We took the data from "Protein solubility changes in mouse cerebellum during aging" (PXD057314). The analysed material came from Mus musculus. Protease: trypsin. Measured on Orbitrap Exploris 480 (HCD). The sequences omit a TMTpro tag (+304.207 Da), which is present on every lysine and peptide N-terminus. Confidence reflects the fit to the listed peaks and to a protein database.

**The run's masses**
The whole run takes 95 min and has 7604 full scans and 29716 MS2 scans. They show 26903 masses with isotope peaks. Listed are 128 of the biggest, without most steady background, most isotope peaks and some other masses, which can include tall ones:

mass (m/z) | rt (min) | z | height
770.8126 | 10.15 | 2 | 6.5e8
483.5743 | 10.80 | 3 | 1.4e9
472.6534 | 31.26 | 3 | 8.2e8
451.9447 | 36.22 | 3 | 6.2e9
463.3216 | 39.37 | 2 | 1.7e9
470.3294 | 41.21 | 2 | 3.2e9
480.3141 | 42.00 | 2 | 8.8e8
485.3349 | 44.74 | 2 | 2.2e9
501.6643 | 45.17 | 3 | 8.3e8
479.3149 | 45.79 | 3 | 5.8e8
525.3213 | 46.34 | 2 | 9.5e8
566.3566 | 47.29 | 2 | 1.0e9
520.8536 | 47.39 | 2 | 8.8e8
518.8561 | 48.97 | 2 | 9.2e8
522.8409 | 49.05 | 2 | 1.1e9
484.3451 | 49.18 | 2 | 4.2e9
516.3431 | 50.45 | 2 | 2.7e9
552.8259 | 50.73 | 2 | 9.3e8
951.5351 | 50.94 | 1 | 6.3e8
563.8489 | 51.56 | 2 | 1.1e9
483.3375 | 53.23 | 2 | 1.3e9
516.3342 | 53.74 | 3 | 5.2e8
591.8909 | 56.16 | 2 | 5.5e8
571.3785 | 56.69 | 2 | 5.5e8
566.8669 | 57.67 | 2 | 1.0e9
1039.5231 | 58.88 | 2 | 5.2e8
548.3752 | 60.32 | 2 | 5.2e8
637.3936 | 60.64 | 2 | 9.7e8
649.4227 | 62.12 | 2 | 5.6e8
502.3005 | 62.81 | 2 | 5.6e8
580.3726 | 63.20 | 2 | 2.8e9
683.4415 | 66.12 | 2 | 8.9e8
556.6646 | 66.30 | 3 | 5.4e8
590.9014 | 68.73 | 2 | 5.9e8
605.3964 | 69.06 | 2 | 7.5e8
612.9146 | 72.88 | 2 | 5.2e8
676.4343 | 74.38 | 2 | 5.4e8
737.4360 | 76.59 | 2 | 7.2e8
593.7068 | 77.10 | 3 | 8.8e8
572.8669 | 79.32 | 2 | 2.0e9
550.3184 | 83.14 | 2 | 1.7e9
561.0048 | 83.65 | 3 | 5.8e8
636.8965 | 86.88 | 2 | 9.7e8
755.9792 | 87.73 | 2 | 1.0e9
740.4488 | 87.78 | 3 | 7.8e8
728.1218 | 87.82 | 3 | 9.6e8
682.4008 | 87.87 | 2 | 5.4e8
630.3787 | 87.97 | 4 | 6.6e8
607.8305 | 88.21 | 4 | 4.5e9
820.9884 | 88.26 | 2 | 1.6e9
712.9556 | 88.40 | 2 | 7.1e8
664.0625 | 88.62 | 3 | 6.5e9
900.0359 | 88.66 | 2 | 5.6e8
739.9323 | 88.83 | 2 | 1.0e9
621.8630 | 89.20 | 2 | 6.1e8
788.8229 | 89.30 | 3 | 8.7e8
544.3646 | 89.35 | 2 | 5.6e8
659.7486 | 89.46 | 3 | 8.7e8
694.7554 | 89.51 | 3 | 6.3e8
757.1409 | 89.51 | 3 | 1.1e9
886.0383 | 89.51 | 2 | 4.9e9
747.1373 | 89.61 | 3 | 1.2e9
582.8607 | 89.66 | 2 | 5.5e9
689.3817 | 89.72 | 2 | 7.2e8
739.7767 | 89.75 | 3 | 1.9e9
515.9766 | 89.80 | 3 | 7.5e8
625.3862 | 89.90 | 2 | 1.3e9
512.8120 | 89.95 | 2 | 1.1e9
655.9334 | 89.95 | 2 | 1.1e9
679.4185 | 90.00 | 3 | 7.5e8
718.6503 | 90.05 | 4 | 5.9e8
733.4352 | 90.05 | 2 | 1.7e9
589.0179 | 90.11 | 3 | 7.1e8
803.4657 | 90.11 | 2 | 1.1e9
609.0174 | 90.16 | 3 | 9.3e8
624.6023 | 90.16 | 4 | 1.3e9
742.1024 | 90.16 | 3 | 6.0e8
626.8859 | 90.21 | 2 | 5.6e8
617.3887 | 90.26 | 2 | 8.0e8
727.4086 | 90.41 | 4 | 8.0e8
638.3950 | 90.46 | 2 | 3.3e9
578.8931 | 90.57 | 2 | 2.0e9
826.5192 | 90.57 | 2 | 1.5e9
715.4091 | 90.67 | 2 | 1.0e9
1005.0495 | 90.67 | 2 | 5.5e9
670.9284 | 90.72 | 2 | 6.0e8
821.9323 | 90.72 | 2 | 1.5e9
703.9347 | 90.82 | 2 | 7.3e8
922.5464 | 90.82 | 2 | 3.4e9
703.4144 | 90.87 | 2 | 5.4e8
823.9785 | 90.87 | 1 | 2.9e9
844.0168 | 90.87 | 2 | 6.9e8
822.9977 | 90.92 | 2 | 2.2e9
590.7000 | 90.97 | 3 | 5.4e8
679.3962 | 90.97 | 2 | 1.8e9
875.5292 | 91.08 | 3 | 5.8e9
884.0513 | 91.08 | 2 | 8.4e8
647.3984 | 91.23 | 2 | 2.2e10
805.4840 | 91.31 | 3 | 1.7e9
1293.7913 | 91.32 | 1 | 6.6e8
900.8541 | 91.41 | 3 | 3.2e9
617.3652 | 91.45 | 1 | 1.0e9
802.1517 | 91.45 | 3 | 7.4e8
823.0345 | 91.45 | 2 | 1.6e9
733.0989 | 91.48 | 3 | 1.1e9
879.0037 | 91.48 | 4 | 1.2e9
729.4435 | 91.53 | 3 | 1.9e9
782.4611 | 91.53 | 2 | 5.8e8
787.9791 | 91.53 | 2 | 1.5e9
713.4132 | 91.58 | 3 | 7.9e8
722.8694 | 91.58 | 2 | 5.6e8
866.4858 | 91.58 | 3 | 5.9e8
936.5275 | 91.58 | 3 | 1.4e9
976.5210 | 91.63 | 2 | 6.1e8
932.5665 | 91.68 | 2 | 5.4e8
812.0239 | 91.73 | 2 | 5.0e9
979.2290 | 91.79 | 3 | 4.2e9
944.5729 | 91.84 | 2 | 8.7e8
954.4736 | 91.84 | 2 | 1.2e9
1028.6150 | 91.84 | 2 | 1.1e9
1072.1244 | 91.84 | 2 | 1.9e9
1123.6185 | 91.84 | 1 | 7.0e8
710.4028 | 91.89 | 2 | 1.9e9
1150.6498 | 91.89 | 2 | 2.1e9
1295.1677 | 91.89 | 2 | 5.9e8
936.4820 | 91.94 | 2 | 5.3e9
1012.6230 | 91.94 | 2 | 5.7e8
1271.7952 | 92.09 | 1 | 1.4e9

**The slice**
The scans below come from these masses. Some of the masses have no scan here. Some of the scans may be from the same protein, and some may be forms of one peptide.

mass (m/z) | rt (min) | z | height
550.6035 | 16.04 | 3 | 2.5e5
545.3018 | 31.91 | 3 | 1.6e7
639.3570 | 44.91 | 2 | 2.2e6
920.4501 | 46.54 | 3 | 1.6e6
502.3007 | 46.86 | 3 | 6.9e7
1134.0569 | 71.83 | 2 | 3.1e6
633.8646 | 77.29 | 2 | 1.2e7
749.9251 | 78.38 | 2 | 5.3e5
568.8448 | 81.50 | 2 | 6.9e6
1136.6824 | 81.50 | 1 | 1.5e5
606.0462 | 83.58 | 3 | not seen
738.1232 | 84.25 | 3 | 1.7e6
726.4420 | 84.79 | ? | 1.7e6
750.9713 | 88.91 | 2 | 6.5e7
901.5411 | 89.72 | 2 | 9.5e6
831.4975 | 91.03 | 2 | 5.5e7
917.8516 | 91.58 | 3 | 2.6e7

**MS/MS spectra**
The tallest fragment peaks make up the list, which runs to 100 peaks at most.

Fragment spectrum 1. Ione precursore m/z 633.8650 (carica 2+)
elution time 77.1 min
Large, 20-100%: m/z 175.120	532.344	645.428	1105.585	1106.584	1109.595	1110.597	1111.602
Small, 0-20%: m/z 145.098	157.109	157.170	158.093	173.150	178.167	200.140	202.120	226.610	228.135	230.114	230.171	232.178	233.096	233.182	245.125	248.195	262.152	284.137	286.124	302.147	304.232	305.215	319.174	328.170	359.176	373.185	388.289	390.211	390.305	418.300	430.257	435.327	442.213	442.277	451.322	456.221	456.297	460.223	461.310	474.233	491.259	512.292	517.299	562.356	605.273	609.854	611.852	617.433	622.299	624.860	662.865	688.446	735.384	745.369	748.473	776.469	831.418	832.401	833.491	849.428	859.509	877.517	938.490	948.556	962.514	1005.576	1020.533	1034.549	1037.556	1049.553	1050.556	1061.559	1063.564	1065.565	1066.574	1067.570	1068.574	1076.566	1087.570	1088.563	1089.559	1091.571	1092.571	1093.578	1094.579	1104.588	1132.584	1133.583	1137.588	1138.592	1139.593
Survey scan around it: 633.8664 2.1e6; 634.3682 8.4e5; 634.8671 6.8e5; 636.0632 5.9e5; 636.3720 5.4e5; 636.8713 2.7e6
Sequence: LNIMTAGSR (confident, 99%)
Annotated peaks: 645.43 b3 | 175.12 y1 | 532.34 b2 | 849.43 y8 | 776.47 b4 | 418.30 b1 | 305.22 cleaved tag | 158.09 y1-NH3 | 302.15 y3-NH3 | 390.31 a1 | 622.30 y6 | 390.21 y4 | 877.52 b5 | 832.40 y8-NH3 | 617.43 a3 | 491.26 y5 | 735.38 y7 | 373.19 y4-NH3 | 319.17 y3 | 624.86 p-H2O 2+ | 474.23 y5-NH3 | 245.13 y2-NH3 | 605.27 y6-NH3 | 859.51 b5-H2O | 1005.58 b7 | 359.18 NIM internal | 262.15 y2 | 948.56 b6 | 230.11 TAG internal | 748.47 a4 | 831.42 y8-H2O | 157.11 y1-H2O | 460.22 NIMT internal

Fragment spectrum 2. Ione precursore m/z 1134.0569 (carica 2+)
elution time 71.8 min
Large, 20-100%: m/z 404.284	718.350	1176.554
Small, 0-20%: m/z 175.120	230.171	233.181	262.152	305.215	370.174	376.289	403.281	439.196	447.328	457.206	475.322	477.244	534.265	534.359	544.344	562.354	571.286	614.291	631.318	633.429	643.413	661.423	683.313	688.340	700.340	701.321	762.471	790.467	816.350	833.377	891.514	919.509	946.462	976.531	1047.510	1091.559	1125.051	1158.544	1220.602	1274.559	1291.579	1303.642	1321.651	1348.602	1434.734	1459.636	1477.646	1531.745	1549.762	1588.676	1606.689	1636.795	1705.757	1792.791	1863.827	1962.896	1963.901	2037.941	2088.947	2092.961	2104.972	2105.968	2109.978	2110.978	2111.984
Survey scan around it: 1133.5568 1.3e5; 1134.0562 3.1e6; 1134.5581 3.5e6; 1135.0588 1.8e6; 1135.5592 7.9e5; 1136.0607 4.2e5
Sequence: VASVEEGDETLDSPGSQSR (confident, 99%)
Annotated peaks: 718.35 y7 | 404.28 b1 | 1176.55 y11 | 376.29 a1 | 475.32 b2 | 562.35 b3 | 631.32 y6 | 1863.83 y18 | 1549.76 b12 | 1348.60 y13 | 790.47 b5 | 1091.56 b8 | 661.42 b4 | 305.22 cleaved tag | 1606.69 y15 | 919.51 b6 | 1792.79 y17 | 614.29 y6-NH3 | 1477.65 y14 | 1047.51 y10 | 833.38 y8 | 175.12 y1 | 700.34 y7-H2O | 1125.05 p-H2O 2+ | 1705.76 y16 | 701.32 y7-NH3 | 1220.60 b9 | 643.41 b4-H2O | 946.46 y9 | 1321.65 b10 | 633.43 a4 | 976.53 b7 | 1158.54 y11-H2O | 1636.80 b13 | 262.15 y2 | 477.24 y4 | 1588.68 y15-H2O | 370.17 PGSQ internal | 534.27 y5 | 1291.58 y12 | 544.34 b3-H2O | 816.35 y8-NH3 | 534.36 a3 | 1531.75 b12-H2O | 1274.56 y12-NH3 | 1434.73 b11 | 457.21 PGSQS internal | 762.47 a5 | 1459.64 y14-H2O | 891.51 a6 | 1303.64 b10-H2O | 447.33 a2

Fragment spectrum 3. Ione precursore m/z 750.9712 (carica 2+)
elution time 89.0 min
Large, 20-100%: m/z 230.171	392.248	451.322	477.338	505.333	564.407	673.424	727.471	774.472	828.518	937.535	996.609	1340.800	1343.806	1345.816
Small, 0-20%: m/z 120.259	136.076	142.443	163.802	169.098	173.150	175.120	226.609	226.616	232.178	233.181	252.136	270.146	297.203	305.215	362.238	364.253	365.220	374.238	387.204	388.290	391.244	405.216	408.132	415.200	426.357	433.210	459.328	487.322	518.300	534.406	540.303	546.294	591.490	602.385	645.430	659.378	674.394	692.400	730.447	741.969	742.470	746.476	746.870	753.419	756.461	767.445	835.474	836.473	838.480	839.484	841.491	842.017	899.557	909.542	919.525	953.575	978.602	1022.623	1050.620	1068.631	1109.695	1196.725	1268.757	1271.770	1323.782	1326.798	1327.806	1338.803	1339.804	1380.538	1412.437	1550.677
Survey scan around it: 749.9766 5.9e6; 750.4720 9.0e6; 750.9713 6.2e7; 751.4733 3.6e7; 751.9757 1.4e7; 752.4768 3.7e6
Sequence: SLPATYIK (confident, 99%)
Annotated peaks: 392.25 b1 | 505.33 b2 | 996.61 y6 | 451.32 y1 | 564.41 y2 | 477.34 a2 | 727.47 y3 | 937.54 b6 | 774.47 b5 | 828.52 y4 | 673.42 b4 | 305.22 cleaved tag | 1050.62 b7 | 433.21 PATY internal | 487.32 b2-H2O | 919.53 b6-H2O | 1109.70 y7 | 270.15 PAT internal | 978.60 y6-H2O | 756.46 b5-H2O | 546.29 PATYI internal | 602.39 b3 | 899.56 y5 | 364.25 a1 | 645.43 a4 | 909.54 a6 | 169.10 PA internal | 252.14 PAT-H2O internal | 742.47 p-H2O 2+ M+1 | 741.97 p-H2O 2+ | 746.48 a5 | 1022.62 a7 | 136.08 imm. Y

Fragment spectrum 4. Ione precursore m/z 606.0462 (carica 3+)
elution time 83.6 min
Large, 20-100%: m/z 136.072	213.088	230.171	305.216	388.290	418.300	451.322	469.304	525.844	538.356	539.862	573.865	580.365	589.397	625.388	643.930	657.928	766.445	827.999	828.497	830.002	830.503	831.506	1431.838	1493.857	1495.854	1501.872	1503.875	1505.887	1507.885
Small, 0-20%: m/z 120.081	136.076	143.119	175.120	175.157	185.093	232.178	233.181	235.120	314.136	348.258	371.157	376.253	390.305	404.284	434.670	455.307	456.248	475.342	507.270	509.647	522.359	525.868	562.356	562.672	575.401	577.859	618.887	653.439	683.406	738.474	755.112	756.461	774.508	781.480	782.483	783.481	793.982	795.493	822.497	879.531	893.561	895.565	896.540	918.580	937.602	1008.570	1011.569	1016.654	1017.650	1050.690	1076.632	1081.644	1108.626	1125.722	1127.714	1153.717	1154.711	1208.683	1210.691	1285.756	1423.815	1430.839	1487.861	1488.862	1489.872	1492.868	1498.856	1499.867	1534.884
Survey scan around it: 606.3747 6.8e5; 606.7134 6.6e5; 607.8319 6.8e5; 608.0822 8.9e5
Sequence: AKELWEK (confident, 99%)
Annotated peaks: 451.32 y1 | 305.22 cleaved tag | 766.45 y3 | 469.30 b3 2+ | 580.37 y2 | 525.84 b4 2+ | 376.25 b1 | 879.53 y4 | 1008.57 y5 | 618.89 b5 2+ | 683.41 b6 2+ | 348.26 a1 | 1050.69 b4 | 562.36 y2-H2O | 937.60 b3

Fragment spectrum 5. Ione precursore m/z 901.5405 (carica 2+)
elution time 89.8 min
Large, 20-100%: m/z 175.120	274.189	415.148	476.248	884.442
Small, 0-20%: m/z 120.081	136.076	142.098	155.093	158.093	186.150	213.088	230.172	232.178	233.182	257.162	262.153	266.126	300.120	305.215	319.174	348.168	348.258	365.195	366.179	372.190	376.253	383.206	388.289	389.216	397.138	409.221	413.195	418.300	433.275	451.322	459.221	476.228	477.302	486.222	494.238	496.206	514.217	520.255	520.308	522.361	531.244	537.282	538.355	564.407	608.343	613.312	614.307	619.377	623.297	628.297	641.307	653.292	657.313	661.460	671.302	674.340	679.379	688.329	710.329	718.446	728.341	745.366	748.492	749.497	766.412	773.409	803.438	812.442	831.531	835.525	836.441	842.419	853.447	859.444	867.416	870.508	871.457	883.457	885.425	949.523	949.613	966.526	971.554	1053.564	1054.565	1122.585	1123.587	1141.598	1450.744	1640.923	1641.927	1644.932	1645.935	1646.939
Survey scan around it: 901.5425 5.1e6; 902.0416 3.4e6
Sequence: QSVVLTSNFAK (fairly confident, 90%)
Annotated peaks: 451.32 y1 | 305.22 cleaved tag | 718.45 b4 | 433.28 b1 | 619.38 b3 | 831.53 b5 | 120.08 imm. F | 971.55 y6 | 520.31 b2 | 522.36 y2 | 870.51 y5

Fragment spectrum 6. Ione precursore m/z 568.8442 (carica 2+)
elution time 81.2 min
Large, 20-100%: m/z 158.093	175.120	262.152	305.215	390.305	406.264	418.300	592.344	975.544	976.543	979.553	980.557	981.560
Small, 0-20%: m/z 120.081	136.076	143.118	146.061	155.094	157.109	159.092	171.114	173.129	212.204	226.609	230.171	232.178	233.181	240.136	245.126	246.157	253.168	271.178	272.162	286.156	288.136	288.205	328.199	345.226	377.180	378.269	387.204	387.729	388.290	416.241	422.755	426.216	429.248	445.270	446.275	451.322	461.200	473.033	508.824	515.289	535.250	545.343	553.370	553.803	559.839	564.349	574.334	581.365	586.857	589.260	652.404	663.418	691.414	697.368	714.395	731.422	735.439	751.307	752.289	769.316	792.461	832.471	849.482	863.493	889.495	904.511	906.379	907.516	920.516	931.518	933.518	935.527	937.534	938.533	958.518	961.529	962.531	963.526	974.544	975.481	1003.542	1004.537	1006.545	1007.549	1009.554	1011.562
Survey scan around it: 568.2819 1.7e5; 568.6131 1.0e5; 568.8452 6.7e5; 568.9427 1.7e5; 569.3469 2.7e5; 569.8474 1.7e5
Sequence: TWVTGLR (confident, 99%)
Annotated peaks: 175.12 y1 | 592.34 b2 | 158.09 y1-NH3 | 406.26 b1 | 305.22 cleaved tag | 429.25 y4-NH3 | 849.48 b5 | 691.41 b3 | 731.42 y6 | 159.09 imm. W | 446.28 y4 | 328.20 y3-NH3 | 792.46 b4 | 271.18 y2-NH3 | 345.23 y3 | 663.42 a3 | 564.35 a2 | 545.34 y5 | 714.40 y6-NH3 | 559.84 p-H2O 2+ | 288.21 y2 | 574.33 b2-H2O | 378.27 a1 | 157.11 y1-H2O | 387.20 WVT internal | 272.16 TGL internal

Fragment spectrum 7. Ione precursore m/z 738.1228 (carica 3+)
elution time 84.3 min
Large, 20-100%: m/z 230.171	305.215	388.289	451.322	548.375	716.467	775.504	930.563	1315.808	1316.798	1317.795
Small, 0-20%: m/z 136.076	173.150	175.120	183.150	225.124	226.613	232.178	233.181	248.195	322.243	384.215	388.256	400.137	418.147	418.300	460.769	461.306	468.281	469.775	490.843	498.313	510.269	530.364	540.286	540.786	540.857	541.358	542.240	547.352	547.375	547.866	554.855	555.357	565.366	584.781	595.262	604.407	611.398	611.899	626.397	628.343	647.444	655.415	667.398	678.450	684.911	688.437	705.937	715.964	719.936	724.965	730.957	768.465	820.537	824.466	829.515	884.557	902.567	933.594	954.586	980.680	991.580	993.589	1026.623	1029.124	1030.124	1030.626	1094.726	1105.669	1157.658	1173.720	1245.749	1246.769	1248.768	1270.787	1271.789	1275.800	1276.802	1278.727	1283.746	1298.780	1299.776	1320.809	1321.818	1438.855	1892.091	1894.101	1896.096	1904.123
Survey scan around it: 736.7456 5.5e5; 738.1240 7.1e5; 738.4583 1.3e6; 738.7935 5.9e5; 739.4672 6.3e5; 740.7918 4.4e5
Sequence: NKSGIISEPLNK (fairly confident, 90%)
Annotated peaks: 305.22 cleaved tag | 451.32 y1 | 775.50 y4 | 565.37 y2 | 554.86 b5 2+ | 498.31 b4 2+ | 611.90 b6 2+ M+1 | 611.40 b6 2+ | 678.45 y3 | 547.35 y2-H2O | 991.58 y6 | 388.26 y4 2+

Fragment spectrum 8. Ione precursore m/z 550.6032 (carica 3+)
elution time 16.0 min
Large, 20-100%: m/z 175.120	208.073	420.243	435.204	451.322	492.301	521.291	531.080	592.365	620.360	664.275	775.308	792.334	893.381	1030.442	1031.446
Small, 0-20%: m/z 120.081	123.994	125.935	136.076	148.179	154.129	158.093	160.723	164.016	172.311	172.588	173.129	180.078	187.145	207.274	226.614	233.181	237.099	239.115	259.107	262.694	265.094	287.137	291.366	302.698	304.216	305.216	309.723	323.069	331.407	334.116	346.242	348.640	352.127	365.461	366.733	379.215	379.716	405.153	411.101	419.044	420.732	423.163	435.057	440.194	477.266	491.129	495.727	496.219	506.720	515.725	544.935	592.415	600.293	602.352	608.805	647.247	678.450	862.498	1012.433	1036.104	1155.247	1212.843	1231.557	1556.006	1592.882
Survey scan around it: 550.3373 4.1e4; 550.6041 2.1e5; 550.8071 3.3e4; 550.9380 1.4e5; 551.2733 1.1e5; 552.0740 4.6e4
Sequence: DTVHTQNDMER (confident, 99%)
Annotated peaks: 620.36 b3 | 521.29 b2 | 175.12 y1 | 893.38 y7 | 435.20 y3 | 420.24 b1 | 592.37 a3 | 792.33 y6 | 1031.45 y8 M+1 | 1030.44 y8 | 664.28 y5 | 775.31 y6-NH3 | 602.35 b3-H2O | 506.72 y8-H2O 2+ | 1012.43 y8-H2O | 379.22 b4 2+ | 305.22 cleaved tag | 647.25 y5-NH3 | 239.12 HT internal | 515.73 y8 2+ | 420.73 b5-H2O 2+ | 158.09 y1-NH3 | 287.14 y2-NH3

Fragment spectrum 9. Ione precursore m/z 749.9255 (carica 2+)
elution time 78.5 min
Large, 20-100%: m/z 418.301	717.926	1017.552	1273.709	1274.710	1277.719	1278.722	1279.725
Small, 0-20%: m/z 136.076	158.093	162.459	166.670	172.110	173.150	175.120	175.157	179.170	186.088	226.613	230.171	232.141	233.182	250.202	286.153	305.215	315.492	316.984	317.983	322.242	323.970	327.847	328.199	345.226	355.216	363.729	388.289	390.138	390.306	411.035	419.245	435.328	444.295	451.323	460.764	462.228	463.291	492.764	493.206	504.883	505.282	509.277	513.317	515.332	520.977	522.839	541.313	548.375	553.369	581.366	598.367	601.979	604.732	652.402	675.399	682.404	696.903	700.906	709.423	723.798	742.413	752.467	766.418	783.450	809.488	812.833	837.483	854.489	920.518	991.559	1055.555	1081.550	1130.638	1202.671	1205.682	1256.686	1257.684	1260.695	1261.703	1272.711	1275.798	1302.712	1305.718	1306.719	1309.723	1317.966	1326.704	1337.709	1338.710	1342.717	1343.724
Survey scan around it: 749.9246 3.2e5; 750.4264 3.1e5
Sequence: IYAGQM[+15.9949]AVLGR (confident, 99%)
Annotated peaks: 717.93 p-CH4SO 2+ | 1017.55 y10-CH4SO | 418.30 b1 | 175.12 y1 | 390.31 a1 | 305.22 cleaved tag | 652.40 b3 | 854.49 y9-CH4SO | 837.48 b5 | 581.37 b2 | 553.37 a2 | 783.45 y8-CH4SO | 515.33 y5 | 232.14 y2 | 709.42 b4 | 809.49 a5 | 345.23 y3 | 1306.72 b10-H2O | 991.56 b7-CH4SO | 136.08 imm. Y | 328.20 y3-NH3 | 158.09 y1-NH3 | 444.30 y4 | 1081.55 y10 | 1055.56 b7 | 920.52 b6-CH4SO | 598.37 y6-CH4SO

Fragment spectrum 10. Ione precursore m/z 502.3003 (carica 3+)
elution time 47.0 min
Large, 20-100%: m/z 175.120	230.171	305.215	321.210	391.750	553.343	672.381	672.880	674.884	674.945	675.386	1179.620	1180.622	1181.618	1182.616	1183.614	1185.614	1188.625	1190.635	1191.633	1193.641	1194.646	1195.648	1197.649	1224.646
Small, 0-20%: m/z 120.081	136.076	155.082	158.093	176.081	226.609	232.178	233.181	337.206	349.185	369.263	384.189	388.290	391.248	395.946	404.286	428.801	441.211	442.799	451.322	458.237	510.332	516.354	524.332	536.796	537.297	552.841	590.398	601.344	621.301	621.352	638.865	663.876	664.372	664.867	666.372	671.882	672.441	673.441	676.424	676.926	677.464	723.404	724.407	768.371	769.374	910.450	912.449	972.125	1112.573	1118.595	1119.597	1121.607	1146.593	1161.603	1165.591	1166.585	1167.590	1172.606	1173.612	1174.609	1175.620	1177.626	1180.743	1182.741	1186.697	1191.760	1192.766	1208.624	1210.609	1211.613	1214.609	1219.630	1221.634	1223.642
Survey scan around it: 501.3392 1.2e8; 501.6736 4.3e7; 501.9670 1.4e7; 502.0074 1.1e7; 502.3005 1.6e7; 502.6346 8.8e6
Sequence: KFYGPER (fairly confident, 90%)
Annotated peaks: 175.12 y1 | 305.22 cleaved tag | 552.84 b4 2+ | 120.08 imm. F | 442.80 b2 2+ | 369.26 b1 2+ | 458.24 y4 | 384.19 y3-NH3 | 441.21 y4-NH3 | 768.37 y6 | 136.08 imm. Y | 621.30 y5 | 158.09 y1-NH3 | 524.33 b3 2+

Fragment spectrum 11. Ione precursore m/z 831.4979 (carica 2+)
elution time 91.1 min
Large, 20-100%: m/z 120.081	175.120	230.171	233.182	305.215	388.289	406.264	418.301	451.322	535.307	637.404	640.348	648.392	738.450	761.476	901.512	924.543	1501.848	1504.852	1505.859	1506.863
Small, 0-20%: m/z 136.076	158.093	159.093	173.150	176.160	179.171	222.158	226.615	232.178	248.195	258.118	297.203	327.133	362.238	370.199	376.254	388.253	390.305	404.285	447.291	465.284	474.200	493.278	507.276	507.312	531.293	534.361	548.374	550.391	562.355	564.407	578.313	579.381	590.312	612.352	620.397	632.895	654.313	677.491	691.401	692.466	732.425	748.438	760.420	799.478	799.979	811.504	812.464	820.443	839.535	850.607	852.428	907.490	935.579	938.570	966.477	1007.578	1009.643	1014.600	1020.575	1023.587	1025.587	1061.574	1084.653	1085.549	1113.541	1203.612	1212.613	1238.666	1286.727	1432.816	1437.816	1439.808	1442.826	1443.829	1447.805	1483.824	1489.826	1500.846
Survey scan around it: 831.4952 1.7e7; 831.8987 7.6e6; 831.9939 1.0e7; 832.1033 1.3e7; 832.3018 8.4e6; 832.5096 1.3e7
Sequence: TEIIYTWK (confident, 99%)
Annotated peaks: 451.32 y1 | 305.22 cleaved tag | 648.39 b3 | 535.31 b2 | 761.48 b4 | 738.45 y3 | 924.54 b5 | 637.40 y2 | 406.26 b1 | 901.51 y4 | 1025.59 b6 | 136.08 imm. Y | 620.40 a3 | 1007.58 b6-H2O | 1014.60 y5 | 159.09 imm. W | 507.31 a2

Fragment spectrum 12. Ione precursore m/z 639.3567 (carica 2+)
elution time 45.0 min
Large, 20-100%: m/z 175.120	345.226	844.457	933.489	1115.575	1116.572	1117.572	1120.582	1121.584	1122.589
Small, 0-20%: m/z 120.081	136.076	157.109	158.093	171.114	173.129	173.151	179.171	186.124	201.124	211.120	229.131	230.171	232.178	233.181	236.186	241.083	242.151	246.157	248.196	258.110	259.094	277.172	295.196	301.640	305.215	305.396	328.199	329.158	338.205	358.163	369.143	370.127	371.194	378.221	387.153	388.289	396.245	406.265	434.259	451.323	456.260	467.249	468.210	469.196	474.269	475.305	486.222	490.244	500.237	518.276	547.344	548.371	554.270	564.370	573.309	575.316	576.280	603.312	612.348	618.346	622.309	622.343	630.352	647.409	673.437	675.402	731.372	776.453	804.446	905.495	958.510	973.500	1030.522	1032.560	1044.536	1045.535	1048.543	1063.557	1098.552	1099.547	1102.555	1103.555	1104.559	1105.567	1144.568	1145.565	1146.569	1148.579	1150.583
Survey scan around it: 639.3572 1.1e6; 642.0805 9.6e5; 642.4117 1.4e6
Sequence: ELQEEVAR (confident, 99%)
Annotated peaks: 175.12 y1 | 844.46 y7 | 933.49 b5 | 345.23 y3 | 474.27 y4 | 434.26 b1 | 675.40 b3 | 804.45 b4 | 547.34 b2 | 158.09 y1-NH3 | 229.13 y2-NH3 | 305.22 cleaved tag | 246.16 y2 | 603.31 y5 | 1032.56 b6 | 500.24 LQEE internal | 371.19 LQE internal | 905.50 a5 | 731.37 y6 | 406.27 a1 | 387.15 QEE internal | 328.20 y3-NH3 | 776.45 a4 | 486.22 QEEV internal | 157.11 y1-H2O | 630.35 p-H2O 2+ | 456.26 y4-H2O | 647.41 a3 | 358.16 EEV internal | 369.14 QEE-H2O internal

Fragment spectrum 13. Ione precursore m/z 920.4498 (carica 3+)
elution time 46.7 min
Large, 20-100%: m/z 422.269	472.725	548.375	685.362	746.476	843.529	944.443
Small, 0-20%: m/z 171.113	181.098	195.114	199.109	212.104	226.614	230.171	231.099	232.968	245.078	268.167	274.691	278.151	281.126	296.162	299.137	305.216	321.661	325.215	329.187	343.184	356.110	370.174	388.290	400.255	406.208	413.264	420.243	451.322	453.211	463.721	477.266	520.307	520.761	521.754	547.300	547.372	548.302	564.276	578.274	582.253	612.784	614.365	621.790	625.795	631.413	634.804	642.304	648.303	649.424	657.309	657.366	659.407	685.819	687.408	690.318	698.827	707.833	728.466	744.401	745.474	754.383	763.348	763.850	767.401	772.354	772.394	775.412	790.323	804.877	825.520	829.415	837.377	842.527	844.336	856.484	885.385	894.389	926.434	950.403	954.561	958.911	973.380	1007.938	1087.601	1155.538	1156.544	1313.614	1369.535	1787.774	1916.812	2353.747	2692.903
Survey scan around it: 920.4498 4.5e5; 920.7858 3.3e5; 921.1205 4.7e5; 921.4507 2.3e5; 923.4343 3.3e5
Sequence: DGAHSGDPNSATEEDEPPTPK (confident, 99%)
Annotated peaks: 548.38 y2 | 843.53 y5 | 944.44 b7 | 422.27 y5 2+ | 472.73 b7 2+ | 746.48 y4 | 685.36 b4 | 648.30 b11-H2O 2+ | 578.27 b9 2+ | 621.79 b10 2+ | 548.30 b3 | 451.32 y1 | 612.78 b10-H2O 2+ | 274.69 y2 2+ | 649.42 y3 | 894.39 b15 2+ | 698.83 b12-H2O 2+ | 420.24 b1 | 199.11 PT internal | 954.56 y6-H2O | 772.39 b5 | 657.31 b11 2+ | 171.11 PT-CO internal | 296.16 PPT internal | 707.83 b12 2+ | 657.37 a4 | 885.39 b15-H2O 2+ | 926.43 b7-H2O | 212.10 PN internal | 520.31 a3 | 958.91 b16 2+ | 281.13 PNS-H2O internal | 772.35 b13 2+ | 463.72 b7-H2O 2+ | 1087.60 y7 | 343.18 b4 2+ | 325.22 y3 2+ | 299.14 PNS internal | 829.42 b6 | 413.26 y5-H2O 2+ | 305.22 cleaved tag | 195.11 PP internal | 744.40 a5 | 728.47 y4-H2O | 763.85 b13-H2O 2+ M+1 | 1916.81 b16 | 245.08 ED internal | 631.41 y3-H2O | 1156.54 b9 M+1 | 370.17 PNSA internal | 1155.54 b9 | 1787.77 b15 | 181.10 PT-H2O internal | 825.52 y5-H2O | 406.21 b6-H2O 2+ | 477.27 b2 | 763.35 b13-H2O 2+ | 231.10 TE internal | 1313.61 b11 | 950.40 b16-NH3 2+ | 754.38 b5-H2O | 278.15 PPT-H2O internal

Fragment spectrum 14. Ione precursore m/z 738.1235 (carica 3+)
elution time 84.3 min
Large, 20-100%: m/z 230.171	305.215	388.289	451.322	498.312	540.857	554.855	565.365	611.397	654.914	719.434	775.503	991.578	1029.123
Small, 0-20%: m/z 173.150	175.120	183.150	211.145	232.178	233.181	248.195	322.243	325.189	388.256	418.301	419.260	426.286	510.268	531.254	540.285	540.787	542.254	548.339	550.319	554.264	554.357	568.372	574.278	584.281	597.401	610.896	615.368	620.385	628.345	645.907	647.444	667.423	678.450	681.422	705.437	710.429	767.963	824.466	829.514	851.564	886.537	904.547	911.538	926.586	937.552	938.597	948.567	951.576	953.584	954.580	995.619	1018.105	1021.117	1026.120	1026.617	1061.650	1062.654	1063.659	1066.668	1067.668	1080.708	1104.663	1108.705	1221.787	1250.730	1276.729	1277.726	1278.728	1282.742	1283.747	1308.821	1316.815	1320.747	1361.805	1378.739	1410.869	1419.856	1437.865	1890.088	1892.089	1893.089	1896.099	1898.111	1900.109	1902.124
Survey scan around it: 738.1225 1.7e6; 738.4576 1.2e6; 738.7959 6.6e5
The same precursor as scan 7 and at about the same time. Shared peaks include scan 7's b5 2+, b6 2+, y1, y2, y3, y4, y4 2+ and y6.
Sequence: NKSGIISEPLNK (confident, 99%)
Annotated peaks: 775.50 y4 | 565.37 y2 | 554.86 b5 2+ | 451.32 y1 | 611.40 b6 2+ | 719.43 b8 2+ | 498.31 b4 2+ | 991.58 y6 | 305.22 cleaved tag | 654.91 b7 2+ | 678.45 y3 | 710.43 b8-H2O 2+ | 183.15 PL-CO internal | 1437.87 b8 | 1108.71 b5 | 1221.79 b6 | 995.62 b4 | 1104.66 y7 | 904.55 y5 | 767.96 b9 2+ | 388.26 y4 2+ | 645.91 b7-H2O 2+ | 211.15 PL internal | 419.26 b1 | 1308.82 b7 | 886.54 y5-H2O | 1080.71 a5 | 851.56 b2 | 938.60 b3 | 548.34 y2-NH3 | 426.29 b2 2+ | 1361.81 y10 | 1419.86 b8-H2O | 325.19 PLN internal

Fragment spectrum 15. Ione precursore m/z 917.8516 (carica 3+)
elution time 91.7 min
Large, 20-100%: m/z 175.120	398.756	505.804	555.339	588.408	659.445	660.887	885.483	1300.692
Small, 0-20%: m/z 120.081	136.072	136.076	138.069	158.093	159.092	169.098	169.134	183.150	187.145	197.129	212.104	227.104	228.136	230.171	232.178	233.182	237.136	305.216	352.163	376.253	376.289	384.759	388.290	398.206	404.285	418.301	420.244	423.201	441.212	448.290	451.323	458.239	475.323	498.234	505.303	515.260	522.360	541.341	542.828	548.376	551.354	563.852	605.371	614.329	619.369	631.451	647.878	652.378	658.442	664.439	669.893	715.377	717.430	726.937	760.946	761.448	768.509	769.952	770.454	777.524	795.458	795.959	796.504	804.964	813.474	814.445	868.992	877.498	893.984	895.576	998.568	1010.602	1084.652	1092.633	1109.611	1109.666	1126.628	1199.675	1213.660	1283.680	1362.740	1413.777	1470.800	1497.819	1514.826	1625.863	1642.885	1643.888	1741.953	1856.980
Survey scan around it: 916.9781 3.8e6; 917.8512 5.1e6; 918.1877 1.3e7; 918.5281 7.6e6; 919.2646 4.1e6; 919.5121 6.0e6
Sequence: AVLAHVDVQTLSSQLAVTVGPGER (confident, 99%)
Annotated peaks: 505.80 b7 2+ | 659.45 b4 | 398.76 b5 2+ | 1300.69 y13 | 588.41 b3 | 885.48 y9 | 660.89 b10-H2O 2+ | 555.34 b8 2+ | 175.12 y1 | 619.37 b9 2+ | 515.26 y5 | 1213.66 y12 | 715.38 y7 | 998.57 y10 | 475.32 b2 | 1514.83 y15 | 305.22 cleaved tag | 1413.78 y14 | 796.50 b5 | 448.29 b6 2+ | 814.45 y8 | 1643.89 y16 M+1 | 1010.60 b7 | 498.23 y5-NH3 | 1126.63 y11 | 614.33 y6 | 1642.89 y16 | 669.89 b10 2+ | 376.25 b1 | 1856.98 y18 | 458.24 y4 | 352.16 HVD internal | 768.51 a5 | 1625.86 y16-NH3 | 895.58 b6 | 761.45 b12-H2O 2+ M+1 | 441.21 y4-NH3 | 717.43 b11-H2O 2+ | 760.95 b12-H2O 2+ | 212.10 GPG internal | 1741.95 y17 | 1109.61 y11-NH3 | 877.50 b14 2+ | 1109.67 b8 | 770.45 b12 2+ M+1 | 769.95 b12 2+ | 631.45 a4 | 228.14 VQ internal | 237.14 HV internal | 423.20 AHVD internal | 813.47 b13 2+ | 158.09 y1-NH3

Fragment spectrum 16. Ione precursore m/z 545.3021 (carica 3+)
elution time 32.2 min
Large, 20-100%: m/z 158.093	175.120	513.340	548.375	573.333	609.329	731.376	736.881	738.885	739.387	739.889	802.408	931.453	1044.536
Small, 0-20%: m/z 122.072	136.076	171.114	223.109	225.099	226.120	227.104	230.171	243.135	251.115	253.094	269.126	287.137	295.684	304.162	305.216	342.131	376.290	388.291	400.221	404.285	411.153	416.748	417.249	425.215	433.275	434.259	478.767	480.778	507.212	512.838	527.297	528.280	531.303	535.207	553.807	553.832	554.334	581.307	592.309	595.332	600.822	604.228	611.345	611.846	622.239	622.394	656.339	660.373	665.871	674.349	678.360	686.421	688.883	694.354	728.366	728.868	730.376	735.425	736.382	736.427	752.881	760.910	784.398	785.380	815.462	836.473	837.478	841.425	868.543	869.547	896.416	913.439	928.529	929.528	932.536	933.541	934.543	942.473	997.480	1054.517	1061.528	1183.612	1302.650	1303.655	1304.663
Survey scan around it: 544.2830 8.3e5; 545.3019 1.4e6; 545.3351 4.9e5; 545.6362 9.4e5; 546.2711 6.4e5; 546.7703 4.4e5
Sequence: ERLEQEQLER (confident, 99%)
Annotated peaks: 175.12 y1 | 609.33 b7 2+ | 802.41 y6 | 1044.54 y8 | 931.45 y7 | 158.09 y1-NH3 | 573.33 b2-NH3 | 600.82 y9 2+ | 674.35 y5 | 785.38 y6-NH3 | 686.42 b3-NH3 | 304.16 y2 | 1183.61 y9-NH3 | 417.25 y3 | 305.22 cleaved tag | 434.26 b1 | 815.46 b4-NH3 | 665.87 b8 2+ | 913.44 y7-H2O | 416.75 b4 2+ | 784.40 y6-H2O | 400.22 y3-NH3 | 528.28 y4-NH3 | 480.78 b5 2+ | 592.31 y9-NH3 2+ | 295.68 b2 2+ | 656.34 y5-H2O | 287.14 y2-NH3 | 527.30 y4-H2O

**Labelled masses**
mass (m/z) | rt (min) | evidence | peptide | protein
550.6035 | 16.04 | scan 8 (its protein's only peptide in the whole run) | DTVHTQNDMER | Phf2 (rests on one peptide)
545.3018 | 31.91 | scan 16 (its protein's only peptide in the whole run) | ERLEQEQLER | Enah (rests on one peptide)
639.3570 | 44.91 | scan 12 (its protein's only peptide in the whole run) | ELQEEVAR | Kif1c (rests on one peptide)
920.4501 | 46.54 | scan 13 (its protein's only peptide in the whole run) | DGAHSGDPNSATEEDEPPTPK | Tbc1d9b (rests on one peptide)
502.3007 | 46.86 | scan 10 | KFYGPER | Prxl2a
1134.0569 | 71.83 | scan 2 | VASVEEGDETLDSPGSQSR | Plch2
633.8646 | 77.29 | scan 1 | LNIMTAGSR | Cat
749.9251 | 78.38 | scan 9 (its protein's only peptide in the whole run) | IYAGQM[+15.9949]AVLGR | Coq7 (rests on one peptide)
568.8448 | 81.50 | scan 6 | TWVTGLR | Plch2
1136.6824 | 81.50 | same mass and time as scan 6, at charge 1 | TWVTGLR | Plch2
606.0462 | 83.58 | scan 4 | AKELWEK | Prxl2a
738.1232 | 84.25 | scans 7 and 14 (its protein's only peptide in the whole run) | NKSGIISEPLNK | Cxxc5 (rests on one peptide)
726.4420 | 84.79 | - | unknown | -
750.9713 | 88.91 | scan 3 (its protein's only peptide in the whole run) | SLPATYIK | Rims3 (rests on one peptide)
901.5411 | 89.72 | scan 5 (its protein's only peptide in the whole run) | QSVVLTSNFAK | Adam11 (rests on one peptide)
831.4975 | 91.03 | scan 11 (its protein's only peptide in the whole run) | TEIIYTWK | Gabra6 (rests on one peptide)
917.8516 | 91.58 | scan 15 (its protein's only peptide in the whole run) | AVLAHVDVQTLSSQLAVTVGPGER | Igsf8 (rests on one peptide)

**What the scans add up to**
- Scans 2 and 6: 2 peptides of 1-phosphatidylinositol 4,5-bisphosphate phosphodiesterase eta-2 (Plch2, A2AP18). These scans cover residues 219-225 and 674-692 of its 1501 residues.
- Scans 4 and 10: 2 peptides of Peroxiredoxin-like 2A (Prxl2a, Q9CYH2). These scans cover residues 55-61 and 128-134 of its 218 residues.